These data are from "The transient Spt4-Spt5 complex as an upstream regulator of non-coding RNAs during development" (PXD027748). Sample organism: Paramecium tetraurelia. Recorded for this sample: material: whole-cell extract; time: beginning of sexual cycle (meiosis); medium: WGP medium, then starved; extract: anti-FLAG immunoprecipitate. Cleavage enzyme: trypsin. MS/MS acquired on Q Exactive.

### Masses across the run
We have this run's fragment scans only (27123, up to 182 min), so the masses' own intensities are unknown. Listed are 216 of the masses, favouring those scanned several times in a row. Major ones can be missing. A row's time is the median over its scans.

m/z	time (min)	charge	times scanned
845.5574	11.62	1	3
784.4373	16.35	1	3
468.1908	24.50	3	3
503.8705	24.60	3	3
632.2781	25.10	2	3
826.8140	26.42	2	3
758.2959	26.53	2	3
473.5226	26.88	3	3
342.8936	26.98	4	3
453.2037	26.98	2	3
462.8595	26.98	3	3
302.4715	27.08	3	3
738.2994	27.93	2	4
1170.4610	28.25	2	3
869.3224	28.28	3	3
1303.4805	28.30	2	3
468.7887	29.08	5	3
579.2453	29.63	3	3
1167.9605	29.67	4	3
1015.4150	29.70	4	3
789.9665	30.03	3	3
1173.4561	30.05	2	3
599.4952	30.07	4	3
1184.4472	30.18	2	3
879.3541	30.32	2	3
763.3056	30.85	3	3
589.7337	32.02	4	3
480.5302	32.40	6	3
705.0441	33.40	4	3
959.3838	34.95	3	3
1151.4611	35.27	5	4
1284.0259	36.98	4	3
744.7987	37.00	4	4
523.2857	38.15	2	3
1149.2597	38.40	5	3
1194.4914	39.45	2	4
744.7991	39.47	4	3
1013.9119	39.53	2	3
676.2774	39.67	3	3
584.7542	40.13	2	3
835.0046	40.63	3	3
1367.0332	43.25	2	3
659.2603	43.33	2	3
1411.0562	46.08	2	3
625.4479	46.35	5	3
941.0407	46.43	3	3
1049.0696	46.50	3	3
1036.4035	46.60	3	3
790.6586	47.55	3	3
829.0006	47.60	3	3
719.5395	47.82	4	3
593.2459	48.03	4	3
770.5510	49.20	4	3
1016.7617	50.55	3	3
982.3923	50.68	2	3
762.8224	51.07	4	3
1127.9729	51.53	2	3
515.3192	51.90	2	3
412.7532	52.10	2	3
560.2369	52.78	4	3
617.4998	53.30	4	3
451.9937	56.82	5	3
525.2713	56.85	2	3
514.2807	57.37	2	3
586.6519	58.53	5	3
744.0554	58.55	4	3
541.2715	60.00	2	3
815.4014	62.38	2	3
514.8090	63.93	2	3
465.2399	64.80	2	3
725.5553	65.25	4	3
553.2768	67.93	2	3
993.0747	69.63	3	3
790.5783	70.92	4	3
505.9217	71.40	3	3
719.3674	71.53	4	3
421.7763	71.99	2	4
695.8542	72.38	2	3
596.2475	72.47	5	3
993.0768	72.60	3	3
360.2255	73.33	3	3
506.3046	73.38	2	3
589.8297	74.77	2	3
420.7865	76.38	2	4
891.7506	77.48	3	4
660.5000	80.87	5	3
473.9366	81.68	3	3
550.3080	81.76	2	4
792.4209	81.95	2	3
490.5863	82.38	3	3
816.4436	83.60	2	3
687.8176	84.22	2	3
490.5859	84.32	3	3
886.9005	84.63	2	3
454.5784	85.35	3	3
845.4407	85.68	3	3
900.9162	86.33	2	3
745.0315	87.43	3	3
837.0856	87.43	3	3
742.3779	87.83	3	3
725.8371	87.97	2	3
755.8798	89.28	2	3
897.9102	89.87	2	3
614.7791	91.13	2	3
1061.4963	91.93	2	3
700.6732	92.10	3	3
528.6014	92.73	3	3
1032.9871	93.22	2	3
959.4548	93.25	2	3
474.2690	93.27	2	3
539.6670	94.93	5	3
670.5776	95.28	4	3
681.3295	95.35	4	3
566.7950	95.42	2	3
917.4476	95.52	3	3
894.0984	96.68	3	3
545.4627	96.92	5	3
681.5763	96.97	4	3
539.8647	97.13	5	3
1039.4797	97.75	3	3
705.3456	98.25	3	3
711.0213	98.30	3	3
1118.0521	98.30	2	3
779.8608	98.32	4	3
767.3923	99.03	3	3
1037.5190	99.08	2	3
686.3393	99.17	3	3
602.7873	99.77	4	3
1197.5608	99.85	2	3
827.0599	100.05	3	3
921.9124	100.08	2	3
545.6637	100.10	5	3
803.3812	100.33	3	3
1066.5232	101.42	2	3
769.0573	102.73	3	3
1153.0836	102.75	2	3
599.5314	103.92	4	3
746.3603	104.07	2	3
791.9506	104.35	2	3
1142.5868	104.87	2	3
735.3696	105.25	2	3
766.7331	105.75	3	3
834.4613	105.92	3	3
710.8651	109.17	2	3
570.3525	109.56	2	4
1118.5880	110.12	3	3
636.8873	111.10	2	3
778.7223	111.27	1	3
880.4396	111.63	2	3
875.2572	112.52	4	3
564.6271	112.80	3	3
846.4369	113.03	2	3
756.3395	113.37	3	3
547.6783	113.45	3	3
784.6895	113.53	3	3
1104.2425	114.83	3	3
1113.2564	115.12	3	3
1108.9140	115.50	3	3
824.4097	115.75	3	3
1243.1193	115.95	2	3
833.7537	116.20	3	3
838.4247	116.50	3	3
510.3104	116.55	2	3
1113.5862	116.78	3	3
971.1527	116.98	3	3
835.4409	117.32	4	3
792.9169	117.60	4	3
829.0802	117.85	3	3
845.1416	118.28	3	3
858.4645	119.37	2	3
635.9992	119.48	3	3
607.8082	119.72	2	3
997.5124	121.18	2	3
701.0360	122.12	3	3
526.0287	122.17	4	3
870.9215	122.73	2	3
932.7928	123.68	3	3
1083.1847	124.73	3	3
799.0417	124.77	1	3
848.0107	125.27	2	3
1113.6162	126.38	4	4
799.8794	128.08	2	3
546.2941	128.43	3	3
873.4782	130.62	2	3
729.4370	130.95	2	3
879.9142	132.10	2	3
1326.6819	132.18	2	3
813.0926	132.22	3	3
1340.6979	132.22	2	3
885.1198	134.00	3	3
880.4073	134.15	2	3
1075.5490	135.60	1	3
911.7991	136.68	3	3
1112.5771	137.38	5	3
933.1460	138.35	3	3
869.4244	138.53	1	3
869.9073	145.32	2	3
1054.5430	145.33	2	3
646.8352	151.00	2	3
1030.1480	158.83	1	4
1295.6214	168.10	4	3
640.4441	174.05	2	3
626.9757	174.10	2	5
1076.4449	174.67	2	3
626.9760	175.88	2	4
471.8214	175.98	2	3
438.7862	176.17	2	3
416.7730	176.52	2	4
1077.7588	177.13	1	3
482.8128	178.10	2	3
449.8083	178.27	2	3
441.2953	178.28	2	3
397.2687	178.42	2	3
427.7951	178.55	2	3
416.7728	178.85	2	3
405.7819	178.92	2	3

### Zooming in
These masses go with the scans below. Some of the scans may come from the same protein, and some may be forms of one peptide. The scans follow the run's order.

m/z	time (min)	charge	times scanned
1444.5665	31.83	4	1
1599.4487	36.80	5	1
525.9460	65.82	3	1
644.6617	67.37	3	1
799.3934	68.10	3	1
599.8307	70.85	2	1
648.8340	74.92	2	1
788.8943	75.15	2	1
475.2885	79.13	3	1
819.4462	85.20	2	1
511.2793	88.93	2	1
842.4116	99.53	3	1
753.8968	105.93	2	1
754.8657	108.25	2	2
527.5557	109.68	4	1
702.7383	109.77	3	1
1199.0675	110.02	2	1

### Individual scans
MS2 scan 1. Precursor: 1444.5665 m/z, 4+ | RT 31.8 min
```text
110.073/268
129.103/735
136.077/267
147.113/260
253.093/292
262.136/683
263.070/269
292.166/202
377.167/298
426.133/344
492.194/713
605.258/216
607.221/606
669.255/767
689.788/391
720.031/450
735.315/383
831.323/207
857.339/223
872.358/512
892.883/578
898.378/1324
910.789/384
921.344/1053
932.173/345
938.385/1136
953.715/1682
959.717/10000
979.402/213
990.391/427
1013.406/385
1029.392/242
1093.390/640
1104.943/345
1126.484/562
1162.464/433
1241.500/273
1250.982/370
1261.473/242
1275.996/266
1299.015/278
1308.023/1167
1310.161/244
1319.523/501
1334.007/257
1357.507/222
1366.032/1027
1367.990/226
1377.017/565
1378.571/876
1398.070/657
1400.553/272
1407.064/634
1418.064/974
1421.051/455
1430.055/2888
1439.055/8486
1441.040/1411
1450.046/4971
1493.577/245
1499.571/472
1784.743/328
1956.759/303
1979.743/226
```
Proposed peptide: no confident match

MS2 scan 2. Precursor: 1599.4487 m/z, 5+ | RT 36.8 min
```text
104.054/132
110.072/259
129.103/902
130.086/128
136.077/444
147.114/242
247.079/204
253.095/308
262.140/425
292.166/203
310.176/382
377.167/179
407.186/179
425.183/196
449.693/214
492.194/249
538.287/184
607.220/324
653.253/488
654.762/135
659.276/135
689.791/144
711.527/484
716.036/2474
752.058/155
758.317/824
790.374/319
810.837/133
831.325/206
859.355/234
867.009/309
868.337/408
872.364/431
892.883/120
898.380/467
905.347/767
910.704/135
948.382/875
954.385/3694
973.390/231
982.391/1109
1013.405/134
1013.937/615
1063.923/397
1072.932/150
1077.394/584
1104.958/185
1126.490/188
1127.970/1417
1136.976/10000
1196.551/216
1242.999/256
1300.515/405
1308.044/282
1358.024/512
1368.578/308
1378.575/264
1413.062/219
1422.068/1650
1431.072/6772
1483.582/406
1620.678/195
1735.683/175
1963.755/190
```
Proposed peptide: none found

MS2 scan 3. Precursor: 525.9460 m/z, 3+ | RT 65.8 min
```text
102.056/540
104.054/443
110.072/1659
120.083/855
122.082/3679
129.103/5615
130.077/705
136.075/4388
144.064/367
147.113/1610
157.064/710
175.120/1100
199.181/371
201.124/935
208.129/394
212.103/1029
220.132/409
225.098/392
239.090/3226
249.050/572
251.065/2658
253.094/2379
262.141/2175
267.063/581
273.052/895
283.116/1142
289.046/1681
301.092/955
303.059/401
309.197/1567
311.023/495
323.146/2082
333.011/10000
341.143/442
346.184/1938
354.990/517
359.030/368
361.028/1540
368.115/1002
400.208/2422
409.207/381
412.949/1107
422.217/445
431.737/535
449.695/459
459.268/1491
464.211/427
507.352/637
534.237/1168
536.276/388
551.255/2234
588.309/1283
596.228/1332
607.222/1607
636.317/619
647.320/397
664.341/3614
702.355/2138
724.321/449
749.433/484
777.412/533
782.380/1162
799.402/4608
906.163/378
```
Proposed peptide: QGHVEIIPNELGNR
Estimated confidence: very strong
Alternative assignments: none
Source protein: ER-type hsp70 (Hsp70Pt09, Q3SE33)
Ion assignments: 102.056: E immonium, 110.072: H immonium, 175.120: y1, 323.146: b3, 346.184: y3, 400.208: y7^2, 422.217: b4, 459.268: y4, 534.237: b5-17, 551.255: b5, 588.309: y5, 647.320: b6-17, 664.341: b6, 702.355: y6, 749.433: a7, 777.412: b7, 782.380: y7-17, 799.402: y7

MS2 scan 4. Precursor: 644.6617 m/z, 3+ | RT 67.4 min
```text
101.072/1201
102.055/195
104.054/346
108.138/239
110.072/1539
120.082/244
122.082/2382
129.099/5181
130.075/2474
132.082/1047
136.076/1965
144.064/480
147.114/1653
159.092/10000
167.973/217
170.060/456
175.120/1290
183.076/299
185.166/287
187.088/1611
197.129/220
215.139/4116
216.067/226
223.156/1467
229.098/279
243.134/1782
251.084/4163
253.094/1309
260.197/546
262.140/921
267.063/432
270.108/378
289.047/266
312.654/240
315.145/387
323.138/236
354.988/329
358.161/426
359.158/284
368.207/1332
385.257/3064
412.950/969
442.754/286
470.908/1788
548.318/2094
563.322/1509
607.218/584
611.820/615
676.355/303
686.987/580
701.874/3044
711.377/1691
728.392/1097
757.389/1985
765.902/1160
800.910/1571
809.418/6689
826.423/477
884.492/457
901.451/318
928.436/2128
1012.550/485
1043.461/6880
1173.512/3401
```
Proposed peptide: GAWSQNYLQRPGEGQLK
Estimated confidence: very strong
Alternative assignments: none
Source protein: Isopropylmalate dehydrogenase-like domain-containing protein (GSPATT00017313001, A0DIT9)
Ion assignments: 101.072: a2, 102.055: E immonium, 136.076: Y immonium, 147.114: y1, 159.092: W immonium, 260.197: y2, 315.145: b3, 442.754: y8^2, 563.322: y10^2, 701.874: y12^2, 728.392: y7, 757.389: y13-17^2, 765.902: y13^2, 800.910: y14-17^2, 809.418: y14^2, 884.492: y8, 1012.550: y9
Probably co-isolated: IEDCNYYPIR (2+), giving 175.120: y1, 243.134: b2, 358.161: b3, 385.257: y3, 548.318: y4, 711.377: y5, 928.436: y7, 1043.461: y8

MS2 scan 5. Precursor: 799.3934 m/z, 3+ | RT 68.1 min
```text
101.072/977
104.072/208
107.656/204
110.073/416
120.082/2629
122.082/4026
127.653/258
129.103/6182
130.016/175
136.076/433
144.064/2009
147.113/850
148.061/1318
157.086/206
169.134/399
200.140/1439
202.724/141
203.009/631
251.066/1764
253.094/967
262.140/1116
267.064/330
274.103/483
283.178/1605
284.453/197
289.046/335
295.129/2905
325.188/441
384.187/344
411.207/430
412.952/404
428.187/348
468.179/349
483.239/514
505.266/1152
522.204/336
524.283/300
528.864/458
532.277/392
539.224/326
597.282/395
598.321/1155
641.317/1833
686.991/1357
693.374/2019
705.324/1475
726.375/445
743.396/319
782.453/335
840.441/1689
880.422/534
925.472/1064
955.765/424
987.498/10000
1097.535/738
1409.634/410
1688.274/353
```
Proposed peptide: SDAKPVQQAGNNAQPGKPCPLFE
Estimated confidence: very strong
Alternative assignments: none
Source protein: leucine--tRNA ligase (GSPATT00004878001, A0BIY8)
Ion assignments: 101.072: Q immonium, 120.082: F immonium, 148.061: y1, 200.140: internal AK, 274.103: b3, 283.178: internal PGK, 295.129: y2, 325.188: internal PVQ, 384.187: b4-18, 411.207: internal PCPL, 428.187: internal NNAQ, 483.239: b10-17^2, 505.266: y4, 524.283: internal PVQQA, 597.282: b12-17^2, 598.321: b6, 641.317: b13^2, 705.324: y6, 726.375: b7, 925.472: b9, 987.498: y9, 1097.535: y21^2

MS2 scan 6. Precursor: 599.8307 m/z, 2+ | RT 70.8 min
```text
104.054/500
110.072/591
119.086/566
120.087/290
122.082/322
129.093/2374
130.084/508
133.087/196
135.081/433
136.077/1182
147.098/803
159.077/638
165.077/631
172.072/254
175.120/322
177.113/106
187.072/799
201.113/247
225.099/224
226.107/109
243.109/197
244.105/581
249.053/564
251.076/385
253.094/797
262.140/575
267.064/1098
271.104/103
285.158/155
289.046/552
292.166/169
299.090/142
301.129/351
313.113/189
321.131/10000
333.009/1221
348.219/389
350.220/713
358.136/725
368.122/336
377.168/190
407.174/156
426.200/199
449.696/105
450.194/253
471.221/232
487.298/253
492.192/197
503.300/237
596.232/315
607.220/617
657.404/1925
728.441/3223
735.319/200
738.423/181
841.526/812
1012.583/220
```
Proposed peptide: DAGNIAGLNVVR
Estimated confidence: very strong
Alternative assignments: none
Source protein: ER-type hsp70 (Hsp70Pt09, Q3SE33)
Ion assignments: 159.077: a2, 175.120: y1, 187.072: b2, 243.109: internal AGN, 285.158: internal GNI, 358.136: b4, 471.221: b5, 487.298: y4, 657.404: y6, 728.441: y7, 841.526: y8, 1012.583: y10

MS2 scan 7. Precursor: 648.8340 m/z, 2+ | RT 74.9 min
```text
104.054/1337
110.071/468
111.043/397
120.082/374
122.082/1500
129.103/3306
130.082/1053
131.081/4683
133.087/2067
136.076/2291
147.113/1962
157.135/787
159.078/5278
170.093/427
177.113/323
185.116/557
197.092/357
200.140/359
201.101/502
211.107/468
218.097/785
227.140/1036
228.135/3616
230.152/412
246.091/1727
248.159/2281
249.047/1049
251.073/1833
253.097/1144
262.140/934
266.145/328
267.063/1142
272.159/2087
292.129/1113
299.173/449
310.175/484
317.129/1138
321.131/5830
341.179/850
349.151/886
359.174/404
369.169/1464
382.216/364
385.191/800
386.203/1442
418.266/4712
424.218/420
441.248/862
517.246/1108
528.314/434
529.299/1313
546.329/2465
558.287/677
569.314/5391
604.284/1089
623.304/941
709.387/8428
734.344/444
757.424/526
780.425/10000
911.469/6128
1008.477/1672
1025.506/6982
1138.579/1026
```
Proposed peptide: SALNMAYQGLTK
Estimated confidence: very strong
Alternative assignments: none
Source protein: leucine--tRNA ligase (GSPATT00004878001, A0BIY8)
Ion assignments: 104.054: M immonium, 129.103: y1-18, 131.081: a2, 136.076: Y immonium, 147.113: y1, 159.078: b2, 200.140: internal LN-28, 218.097: internal NM-28, 228.135: internal LN, 230.152: y2-18, 246.091: internal NM, 248.159: y2, 272.159: b3, 292.129: internal YQ, 299.173: internal ALN, 317.129: internal NMA, 349.151: internal YQG, 359.174: internal LNM, 386.203: b4, 418.266: y4, 517.246: b5, 528.314: y5-18, 529.299: y5-17, 546.329: y5, 709.387: y6, 780.425: y7, 911.469: y8, 1008.477: y9-17, 1025.506: y9, 1138.579: y10

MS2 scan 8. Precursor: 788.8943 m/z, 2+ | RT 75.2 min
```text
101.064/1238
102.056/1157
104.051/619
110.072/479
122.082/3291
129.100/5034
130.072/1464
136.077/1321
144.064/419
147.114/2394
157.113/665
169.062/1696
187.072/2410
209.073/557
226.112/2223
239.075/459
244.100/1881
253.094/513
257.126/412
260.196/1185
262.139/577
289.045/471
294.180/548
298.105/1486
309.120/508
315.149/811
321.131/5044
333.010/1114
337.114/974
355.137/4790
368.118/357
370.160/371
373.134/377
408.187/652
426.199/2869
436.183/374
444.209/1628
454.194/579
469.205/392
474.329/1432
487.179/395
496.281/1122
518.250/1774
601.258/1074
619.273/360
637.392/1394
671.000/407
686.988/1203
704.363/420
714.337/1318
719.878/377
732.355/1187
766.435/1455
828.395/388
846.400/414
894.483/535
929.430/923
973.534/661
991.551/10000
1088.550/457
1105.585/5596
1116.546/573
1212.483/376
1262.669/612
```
Proposed peptide: EGEGVNPQEYTLIK
Estimated confidence: very strong
Alternative assignments: none
Source protein: leucine--tRNA ligase (GSPATT00004878001, A0BIY8)
Ion assignments: 102.056: a1, 136.077: Y immonium, 147.114: y1, 169.062: b2-18, 187.072: b2, 260.196: y2, 298.105: b3-18, 373.134: b4, 454.194: b5-18, 469.205: internal NPQE, 474.329: y4, 496.281: y8^2, 619.273: internal PQEYT, 637.392: y5, 732.355: internal PQEYTL, 766.435: y6, 894.483: y7, 973.534: y8-18, 991.551: y8, 1088.550: y9-17, 1105.585: y9

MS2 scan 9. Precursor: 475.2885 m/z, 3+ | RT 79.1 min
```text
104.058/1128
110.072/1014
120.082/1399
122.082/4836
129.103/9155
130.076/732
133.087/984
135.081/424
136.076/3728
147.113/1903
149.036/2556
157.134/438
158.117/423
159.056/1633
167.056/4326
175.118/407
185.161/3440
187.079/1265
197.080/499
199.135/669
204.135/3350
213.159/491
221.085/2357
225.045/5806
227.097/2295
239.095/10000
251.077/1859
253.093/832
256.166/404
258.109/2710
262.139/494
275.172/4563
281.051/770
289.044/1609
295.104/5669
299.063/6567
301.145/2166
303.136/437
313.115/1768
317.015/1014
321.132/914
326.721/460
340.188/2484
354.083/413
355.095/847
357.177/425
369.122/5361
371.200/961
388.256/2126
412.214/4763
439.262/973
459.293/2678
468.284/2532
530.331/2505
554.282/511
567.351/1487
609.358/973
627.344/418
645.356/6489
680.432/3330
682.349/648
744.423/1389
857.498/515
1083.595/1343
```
Proposed peptide: VLKPELVDAALAGK
Estimated confidence: very strong
Alternative assignments: none
Source protein: leucine--tRNA ligase (GSPATT00004878001, A0BIY8)
Ion assignments: 129.103: y1-18, 147.113: y1, 204.135: y2, 213.159: b2, 256.166: internal AAL, 258.109: internal DAA, 275.172: y3, 340.188: internal PEL, 357.177: internal VDAA, 388.256: y4, 439.262: b8-17^2, 459.293: y5, 468.284: internal LKPE, 530.331: y6, 554.282: internal PELVD, 567.351: b5, 627.344: y7-18, 645.356: y7, 680.432: b6, 744.423: y8, 857.498: y9, 1083.595: y11

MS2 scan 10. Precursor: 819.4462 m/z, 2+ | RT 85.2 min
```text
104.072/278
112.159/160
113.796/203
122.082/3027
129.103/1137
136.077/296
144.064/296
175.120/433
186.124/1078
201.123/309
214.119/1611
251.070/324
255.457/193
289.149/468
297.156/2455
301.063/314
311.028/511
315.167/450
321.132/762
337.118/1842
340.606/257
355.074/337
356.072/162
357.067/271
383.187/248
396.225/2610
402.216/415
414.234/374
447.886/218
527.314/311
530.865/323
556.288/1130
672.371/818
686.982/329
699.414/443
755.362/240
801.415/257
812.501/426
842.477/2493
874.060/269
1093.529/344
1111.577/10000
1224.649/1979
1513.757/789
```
Proposed peptide: NVTVLPGDGIGPEITR
Estimated confidence: strong
Alternative assignments: none
Source protein: Isopropylmalate dehydrogenase-like domain-containing protein (GSPATT00017313001, A0DIT9)
Ion assignments: 175.120: y1, 186.124: a2, 201.123: internal VT, 214.119: b2, 297.156: b3-18, 315.167: b3, 396.225: b4-18, 414.234: b4, 527.314: b5, 556.288: y11^2, 672.371: y6, 842.477: y8, 1111.577: y11, 1224.649: y12

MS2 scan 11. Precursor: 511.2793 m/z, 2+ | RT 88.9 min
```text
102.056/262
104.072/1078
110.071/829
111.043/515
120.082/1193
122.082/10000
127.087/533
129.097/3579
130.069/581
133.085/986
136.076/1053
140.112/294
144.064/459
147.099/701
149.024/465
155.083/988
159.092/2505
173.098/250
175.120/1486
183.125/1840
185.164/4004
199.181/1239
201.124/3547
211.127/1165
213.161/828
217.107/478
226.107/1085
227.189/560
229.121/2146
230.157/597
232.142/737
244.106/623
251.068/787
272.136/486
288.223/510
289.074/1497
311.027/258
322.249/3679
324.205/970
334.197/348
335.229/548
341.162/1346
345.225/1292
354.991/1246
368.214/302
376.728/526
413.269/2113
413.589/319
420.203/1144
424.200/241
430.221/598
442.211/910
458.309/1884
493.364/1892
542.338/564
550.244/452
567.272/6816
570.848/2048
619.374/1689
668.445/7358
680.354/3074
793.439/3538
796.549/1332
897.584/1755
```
Proposed peptide: EVLIFMNR
Estimated confidence: strong
Alternative assignments: none
Source protein: leucine--tRNA ligase (GSPATT00004878001, A0BIY8)
Ion assignments: 102.056: a1, 120.082: F immonium, 175.120: y1, 201.124: a2, 229.121: b2, 272.136: y2-17, 420.203: y3, 550.244: y4-17, 567.272: y4, 680.354: y5, 793.439: y6

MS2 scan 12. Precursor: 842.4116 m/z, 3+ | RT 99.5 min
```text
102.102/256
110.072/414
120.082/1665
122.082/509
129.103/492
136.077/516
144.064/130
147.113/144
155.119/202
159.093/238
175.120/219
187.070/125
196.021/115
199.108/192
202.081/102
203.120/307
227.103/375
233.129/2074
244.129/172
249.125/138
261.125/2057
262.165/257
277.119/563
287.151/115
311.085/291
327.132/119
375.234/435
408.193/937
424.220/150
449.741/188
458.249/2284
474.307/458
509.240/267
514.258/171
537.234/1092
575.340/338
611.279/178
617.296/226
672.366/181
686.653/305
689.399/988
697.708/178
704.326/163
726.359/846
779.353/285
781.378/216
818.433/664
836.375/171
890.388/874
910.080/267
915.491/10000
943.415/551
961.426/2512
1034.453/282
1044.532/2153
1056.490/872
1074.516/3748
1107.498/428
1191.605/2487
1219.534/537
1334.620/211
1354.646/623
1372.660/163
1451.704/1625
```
Proposed peptide: KDMIESGEALPYFEPENTVISR
Estimated confidence: very strong
Alternative assignments: none
Source protein: leucine--tRNA ligase (GSPATT00004878001, A0BIY8)
Ion assignments: 120.082: F immonium, 136.077: Y immonium, 175.120: y1, 187.070: internal GE, 227.103: b2-17, 233.129: internal PY-28, 244.129: b2, 249.125: internal FE-28, 261.125: internal PY, 277.119: internal FE, 375.234: y3, 408.193: internal PYF, 449.741: y8-17^2, 458.249: y8^2, 474.307: y4, 514.258: y9-17^2, 537.234: internal PYFE, 575.340: y5, 617.296: b5, 672.366: y6-17, 689.399: y6, 704.326: b6, 726.359: y12^2, 818.433: y7, 890.388: b8, 915.491: y8, 943.415: b9-18, 961.426: b9, 1044.532: y9, 1056.490: b10-18, 1074.516: b10, 1191.605: y10, 1334.620: b12, 1354.646: y11, 1451.704: y12

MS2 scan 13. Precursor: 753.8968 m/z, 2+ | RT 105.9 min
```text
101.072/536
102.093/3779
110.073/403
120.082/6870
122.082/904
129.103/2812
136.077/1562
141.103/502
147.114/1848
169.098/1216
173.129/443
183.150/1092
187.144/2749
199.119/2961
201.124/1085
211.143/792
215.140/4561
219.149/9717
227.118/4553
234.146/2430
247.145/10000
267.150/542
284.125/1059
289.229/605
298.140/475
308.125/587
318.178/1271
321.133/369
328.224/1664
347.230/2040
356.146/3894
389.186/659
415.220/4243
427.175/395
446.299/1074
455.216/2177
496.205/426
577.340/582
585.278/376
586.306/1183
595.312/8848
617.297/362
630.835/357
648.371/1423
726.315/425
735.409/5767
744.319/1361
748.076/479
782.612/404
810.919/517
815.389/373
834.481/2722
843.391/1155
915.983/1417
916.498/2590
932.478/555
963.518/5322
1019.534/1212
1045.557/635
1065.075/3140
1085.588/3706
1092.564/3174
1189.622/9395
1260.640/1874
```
Proposed peptide: VFAPEEVSAMVLSK
Estimated confidence: very strong
Alternative assignments: none
Source protein: ER-type hsp70 (Hsp70Pt09, Q3SE33)
Ion assignments: 120.082: F immonium, 129.103: y1-18, 141.103: internal AP-28, 147.114: y1, 169.098: internal AP, 173.129: internal LS-28, 201.124: internal LS, 219.149: a2, 234.146: y2, 247.145: b2, 298.140: internal APE, 318.178: b3, 347.230: y3, 356.146: internal PEE, 389.186: internal VSAM, 446.299: y4, 455.216: internal PEEV, 577.340: y5, 586.306: y11-18^2, 595.312: y11^2, 630.835: y12^2, 648.371: y6, 735.409: y7, 834.481: y8, 963.518: y9, 1092.564: y10, 1189.622: y11, 1260.640: y12

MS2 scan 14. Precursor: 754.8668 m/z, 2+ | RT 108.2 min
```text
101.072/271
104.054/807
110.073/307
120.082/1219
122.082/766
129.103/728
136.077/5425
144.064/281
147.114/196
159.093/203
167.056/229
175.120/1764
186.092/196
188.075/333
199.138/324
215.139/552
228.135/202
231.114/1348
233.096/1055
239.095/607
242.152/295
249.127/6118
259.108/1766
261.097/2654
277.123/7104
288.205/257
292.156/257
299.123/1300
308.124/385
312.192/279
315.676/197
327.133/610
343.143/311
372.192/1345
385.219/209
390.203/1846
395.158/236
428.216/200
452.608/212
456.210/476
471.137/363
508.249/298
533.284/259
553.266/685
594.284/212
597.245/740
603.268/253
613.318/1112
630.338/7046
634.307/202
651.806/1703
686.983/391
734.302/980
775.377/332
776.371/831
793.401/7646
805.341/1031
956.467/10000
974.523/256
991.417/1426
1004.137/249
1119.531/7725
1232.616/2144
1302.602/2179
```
Proposed peptide: EFLYYYPMNLR
Estimated confidence: very strong
Alternative assignments: none
Source protein: leucine--tRNA ligase (GSPATT00004878001, A0BIY8)
Ion assignments: 104.054: M immonium, 120.082: F immonium, 136.077: Y immonium, 175.120: y1, 228.135: internal NL, 249.127: a2, 259.108: b2-18, 277.123: b2, 288.205: y2, 315.676: y5^2, 327.133: internal YY, 343.143: internal PMN, 372.192: b3-18, 385.219: y3-17, 390.203: b3, 533.284: y4, 553.266: b4, 613.318: y5-17, 630.338: y5, 776.371: y6-17, 793.401: y6, 956.467: y7, 1119.531: y8, 1232.616: y9

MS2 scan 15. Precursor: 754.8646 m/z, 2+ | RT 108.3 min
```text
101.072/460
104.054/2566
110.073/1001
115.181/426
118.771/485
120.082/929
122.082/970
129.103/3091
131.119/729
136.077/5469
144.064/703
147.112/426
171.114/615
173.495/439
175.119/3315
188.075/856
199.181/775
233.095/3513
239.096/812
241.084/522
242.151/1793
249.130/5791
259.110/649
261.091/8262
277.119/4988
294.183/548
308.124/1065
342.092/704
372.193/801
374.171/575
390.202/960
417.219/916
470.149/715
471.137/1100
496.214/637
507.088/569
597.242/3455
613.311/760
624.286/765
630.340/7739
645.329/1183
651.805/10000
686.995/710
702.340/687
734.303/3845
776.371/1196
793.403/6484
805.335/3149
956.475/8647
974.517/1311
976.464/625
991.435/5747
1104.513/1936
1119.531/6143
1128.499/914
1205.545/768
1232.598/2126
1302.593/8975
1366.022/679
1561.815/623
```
The same precursor as scan 14 and at about the same time. Shared peaks include that scan's b2, b3, y1, y5, y6, y7 and y8.
Proposed peptide: EFLYYYPMNLR
Estimated confidence: very strong
Alternative assignments: none
Source protein: leucine--tRNA ligase (GSPATT00004878001, A0BIY8)
Ion assignments: 104.054: M immonium, 120.082: F immonium, 136.077: Y immonium, 175.119: y1, 259.110: b2-18, 277.119: b2, 372.193: b3-18, 390.202: b3, 613.311: y5-17, 630.340: y5, 776.371: y6-17, 793.403: y6, 956.475: y7, 1119.531: y8

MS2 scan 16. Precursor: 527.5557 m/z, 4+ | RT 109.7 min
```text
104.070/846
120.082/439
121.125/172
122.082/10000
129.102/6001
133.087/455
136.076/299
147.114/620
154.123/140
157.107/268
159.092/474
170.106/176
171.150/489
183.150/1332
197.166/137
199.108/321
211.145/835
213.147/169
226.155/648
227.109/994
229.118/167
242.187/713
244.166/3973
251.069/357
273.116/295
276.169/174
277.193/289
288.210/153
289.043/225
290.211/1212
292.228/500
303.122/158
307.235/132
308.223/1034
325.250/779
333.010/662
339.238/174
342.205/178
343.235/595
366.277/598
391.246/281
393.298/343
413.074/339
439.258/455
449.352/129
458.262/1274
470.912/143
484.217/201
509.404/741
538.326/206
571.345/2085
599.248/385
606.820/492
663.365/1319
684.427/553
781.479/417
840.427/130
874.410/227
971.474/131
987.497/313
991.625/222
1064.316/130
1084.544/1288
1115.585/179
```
Proposed peptide: IKPEWADFKPIPIIDVPK with an M+1 precursor
Estimated confidence: very strong
Alternative assignments: none
Source protein: leucine--tRNA ligase (GSPATT00004878001, A0BIY8)
Ion assignments: 120.082: F immonium, 129.102: y1-18, 147.114: y1, 159.092: W immonium, 226.155: y2-18, 242.187: b2, 244.166: y2, 339.238: b3, 342.205: internal IID, 343.235: y3, 391.246: y7^2, 439.258: internal PIID, 458.262: y4, 484.217: internal PEWA, 538.326: internal PIIDV, 571.345: y5, 599.248: internal PEWAD, 606.820: b10^2, 663.365: b11^2, 684.427: y6, 781.479: y7, 840.427: b7, 987.497: b8, 991.625: y9, 1115.585: b9

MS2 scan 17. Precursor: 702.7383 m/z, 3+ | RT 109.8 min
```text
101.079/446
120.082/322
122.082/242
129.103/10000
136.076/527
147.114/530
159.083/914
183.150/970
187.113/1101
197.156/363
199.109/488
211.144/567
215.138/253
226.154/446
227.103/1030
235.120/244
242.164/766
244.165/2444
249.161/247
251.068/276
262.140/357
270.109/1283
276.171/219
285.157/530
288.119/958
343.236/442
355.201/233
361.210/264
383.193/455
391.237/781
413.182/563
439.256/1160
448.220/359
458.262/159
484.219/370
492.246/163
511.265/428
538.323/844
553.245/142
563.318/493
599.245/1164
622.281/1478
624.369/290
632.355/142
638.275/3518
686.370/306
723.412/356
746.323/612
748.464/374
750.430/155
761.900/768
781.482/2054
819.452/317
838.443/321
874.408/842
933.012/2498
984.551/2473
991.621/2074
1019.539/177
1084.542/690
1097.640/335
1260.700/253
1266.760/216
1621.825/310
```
Proposed peptide: IKPEWADFKPIPIIDVPK
Estimated confidence: strong
Alternative assignments: none
Source protein: leucine--tRNA ligase (GSPATT00004878001, A0BIY8)
Ion assignments: 120.082: F immonium, 129.103: y1-18, 147.114: y1, 226.154: y2-18, 244.165: y2, 343.236: y3, 391.237: y7^2, 413.182: internal PEW, 439.256: internal PIID, 458.262: y4, 484.219: internal PEWA, 538.323: internal PIIDV, 599.245: internal PEWAD, 781.482: y7, 933.012: y16^2, 991.621: y9, 1266.760: y11
Probably co-isolated: DATLYGVQYIPHYIIVDK (3+), giving 262.140: y2, 288.119: b3, 361.210: y3, 984.551: y8, 1097.640: y9, 1260.700: y10

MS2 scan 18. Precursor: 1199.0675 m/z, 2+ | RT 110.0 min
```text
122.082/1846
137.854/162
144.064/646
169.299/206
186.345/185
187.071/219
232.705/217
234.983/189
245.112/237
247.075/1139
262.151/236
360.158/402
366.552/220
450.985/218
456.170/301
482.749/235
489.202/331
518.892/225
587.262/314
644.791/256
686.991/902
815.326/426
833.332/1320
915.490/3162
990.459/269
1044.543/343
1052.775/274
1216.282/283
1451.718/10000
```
Relative to scan 12, this peptide measures about 128.09 Da lighter. The peaks in common include that scan's y8 and y12. Shifted by that mass: scan 12's b5 to 489.202 (b4 here), b9 to 833.332 (b8 here).
Proposed peptide: DMIESGEALPYFEPENTVISR
Estimated confidence: strong
Alternative assignments: none
Source protein: leucine--tRNA ligase (GSPATT00004878001, A0BIY8)
Ion assignments: 187.071: internal GE, 247.075: b2, 262.151: y2, 360.158: b3, 489.202: b4, 815.326: b8-18, 833.332: b8, 915.490: y8, 1451.718: y12

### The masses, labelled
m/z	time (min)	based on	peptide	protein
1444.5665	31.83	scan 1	unassigned	-
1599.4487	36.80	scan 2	unassigned	-
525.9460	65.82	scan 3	QGHVEIIPNELGNR	Hsp70Pt09
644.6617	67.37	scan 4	GAWSQNYLQRPGEGQLK	Isopropylmalate dehydrogenase-like domain-containing protein (A0DIT9)
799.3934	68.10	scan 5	SDAKPVQQAGNNAQPGKPCPLFE	leucine--tRNA ligase (A0BIY8)
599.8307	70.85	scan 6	DAGNIAGLNVVR	Hsp70Pt09
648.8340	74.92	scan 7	SALNMAYQGLTK	leucine--tRNA ligase (A0BIY8)
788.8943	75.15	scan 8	EGEGVNPQEYTLIK	leucine--tRNA ligase (A0BIY8)
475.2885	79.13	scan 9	VLKPELVDAALAGK	leucine--tRNA ligase (A0BIY8)
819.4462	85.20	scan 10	NVTVLPGDGIGPEITR	Isopropylmalate dehydrogenase-like domain-containing protein (A0DIT9)
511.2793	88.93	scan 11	EVLIFMNR	leucine--tRNA ligase (A0BIY8)
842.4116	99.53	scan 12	KDMIESGEALPYFEPENTVISR	leucine--tRNA ligase (A0BIY8)
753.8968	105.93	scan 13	VFAPEEVSAMVLSK	Hsp70Pt09
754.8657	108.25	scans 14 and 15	EFLYYYPMNLR	leucine--tRNA ligase (A0BIY8)
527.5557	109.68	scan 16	IKPEWADFKPIPIIDVPK with an M+1 precursor	leucine--tRNA ligase (A0BIY8)
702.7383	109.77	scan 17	IKPEWADFKPIPIIDVPK	leucine--tRNA ligase (A0BIY8)
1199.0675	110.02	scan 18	DMIESGEALPYFEPENTVISR	leucine--tRNA ligase (A0BIY8)

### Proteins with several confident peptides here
- Scans 3, 6 and 13: 3 peptides of ER-type hsp70 (Hsp70Pt09, Q3SE33). These scans cover residues 41-54, 131-144 and 178-189 of its 649 residues.
- Scans 4 and 10: 2 peptides of Isopropylmalate dehydrogenase-like domain-containing protein (GSPATT00017313001, A0DIT9). These scans cover residues 17-49 of its 355 residues.
- Scans 5, 7, 8, 9, 11, 12, 14, 15, 16, 17 and 18: 9 peptides of leucine--tRNA ligase (GSPATT00004878001, A0BIY8). These scans cover residues 214-227, 230-243, 288-299, 373-390, 450-471, 615-625, 914-921 and 1005-1027 of its 1027 residues.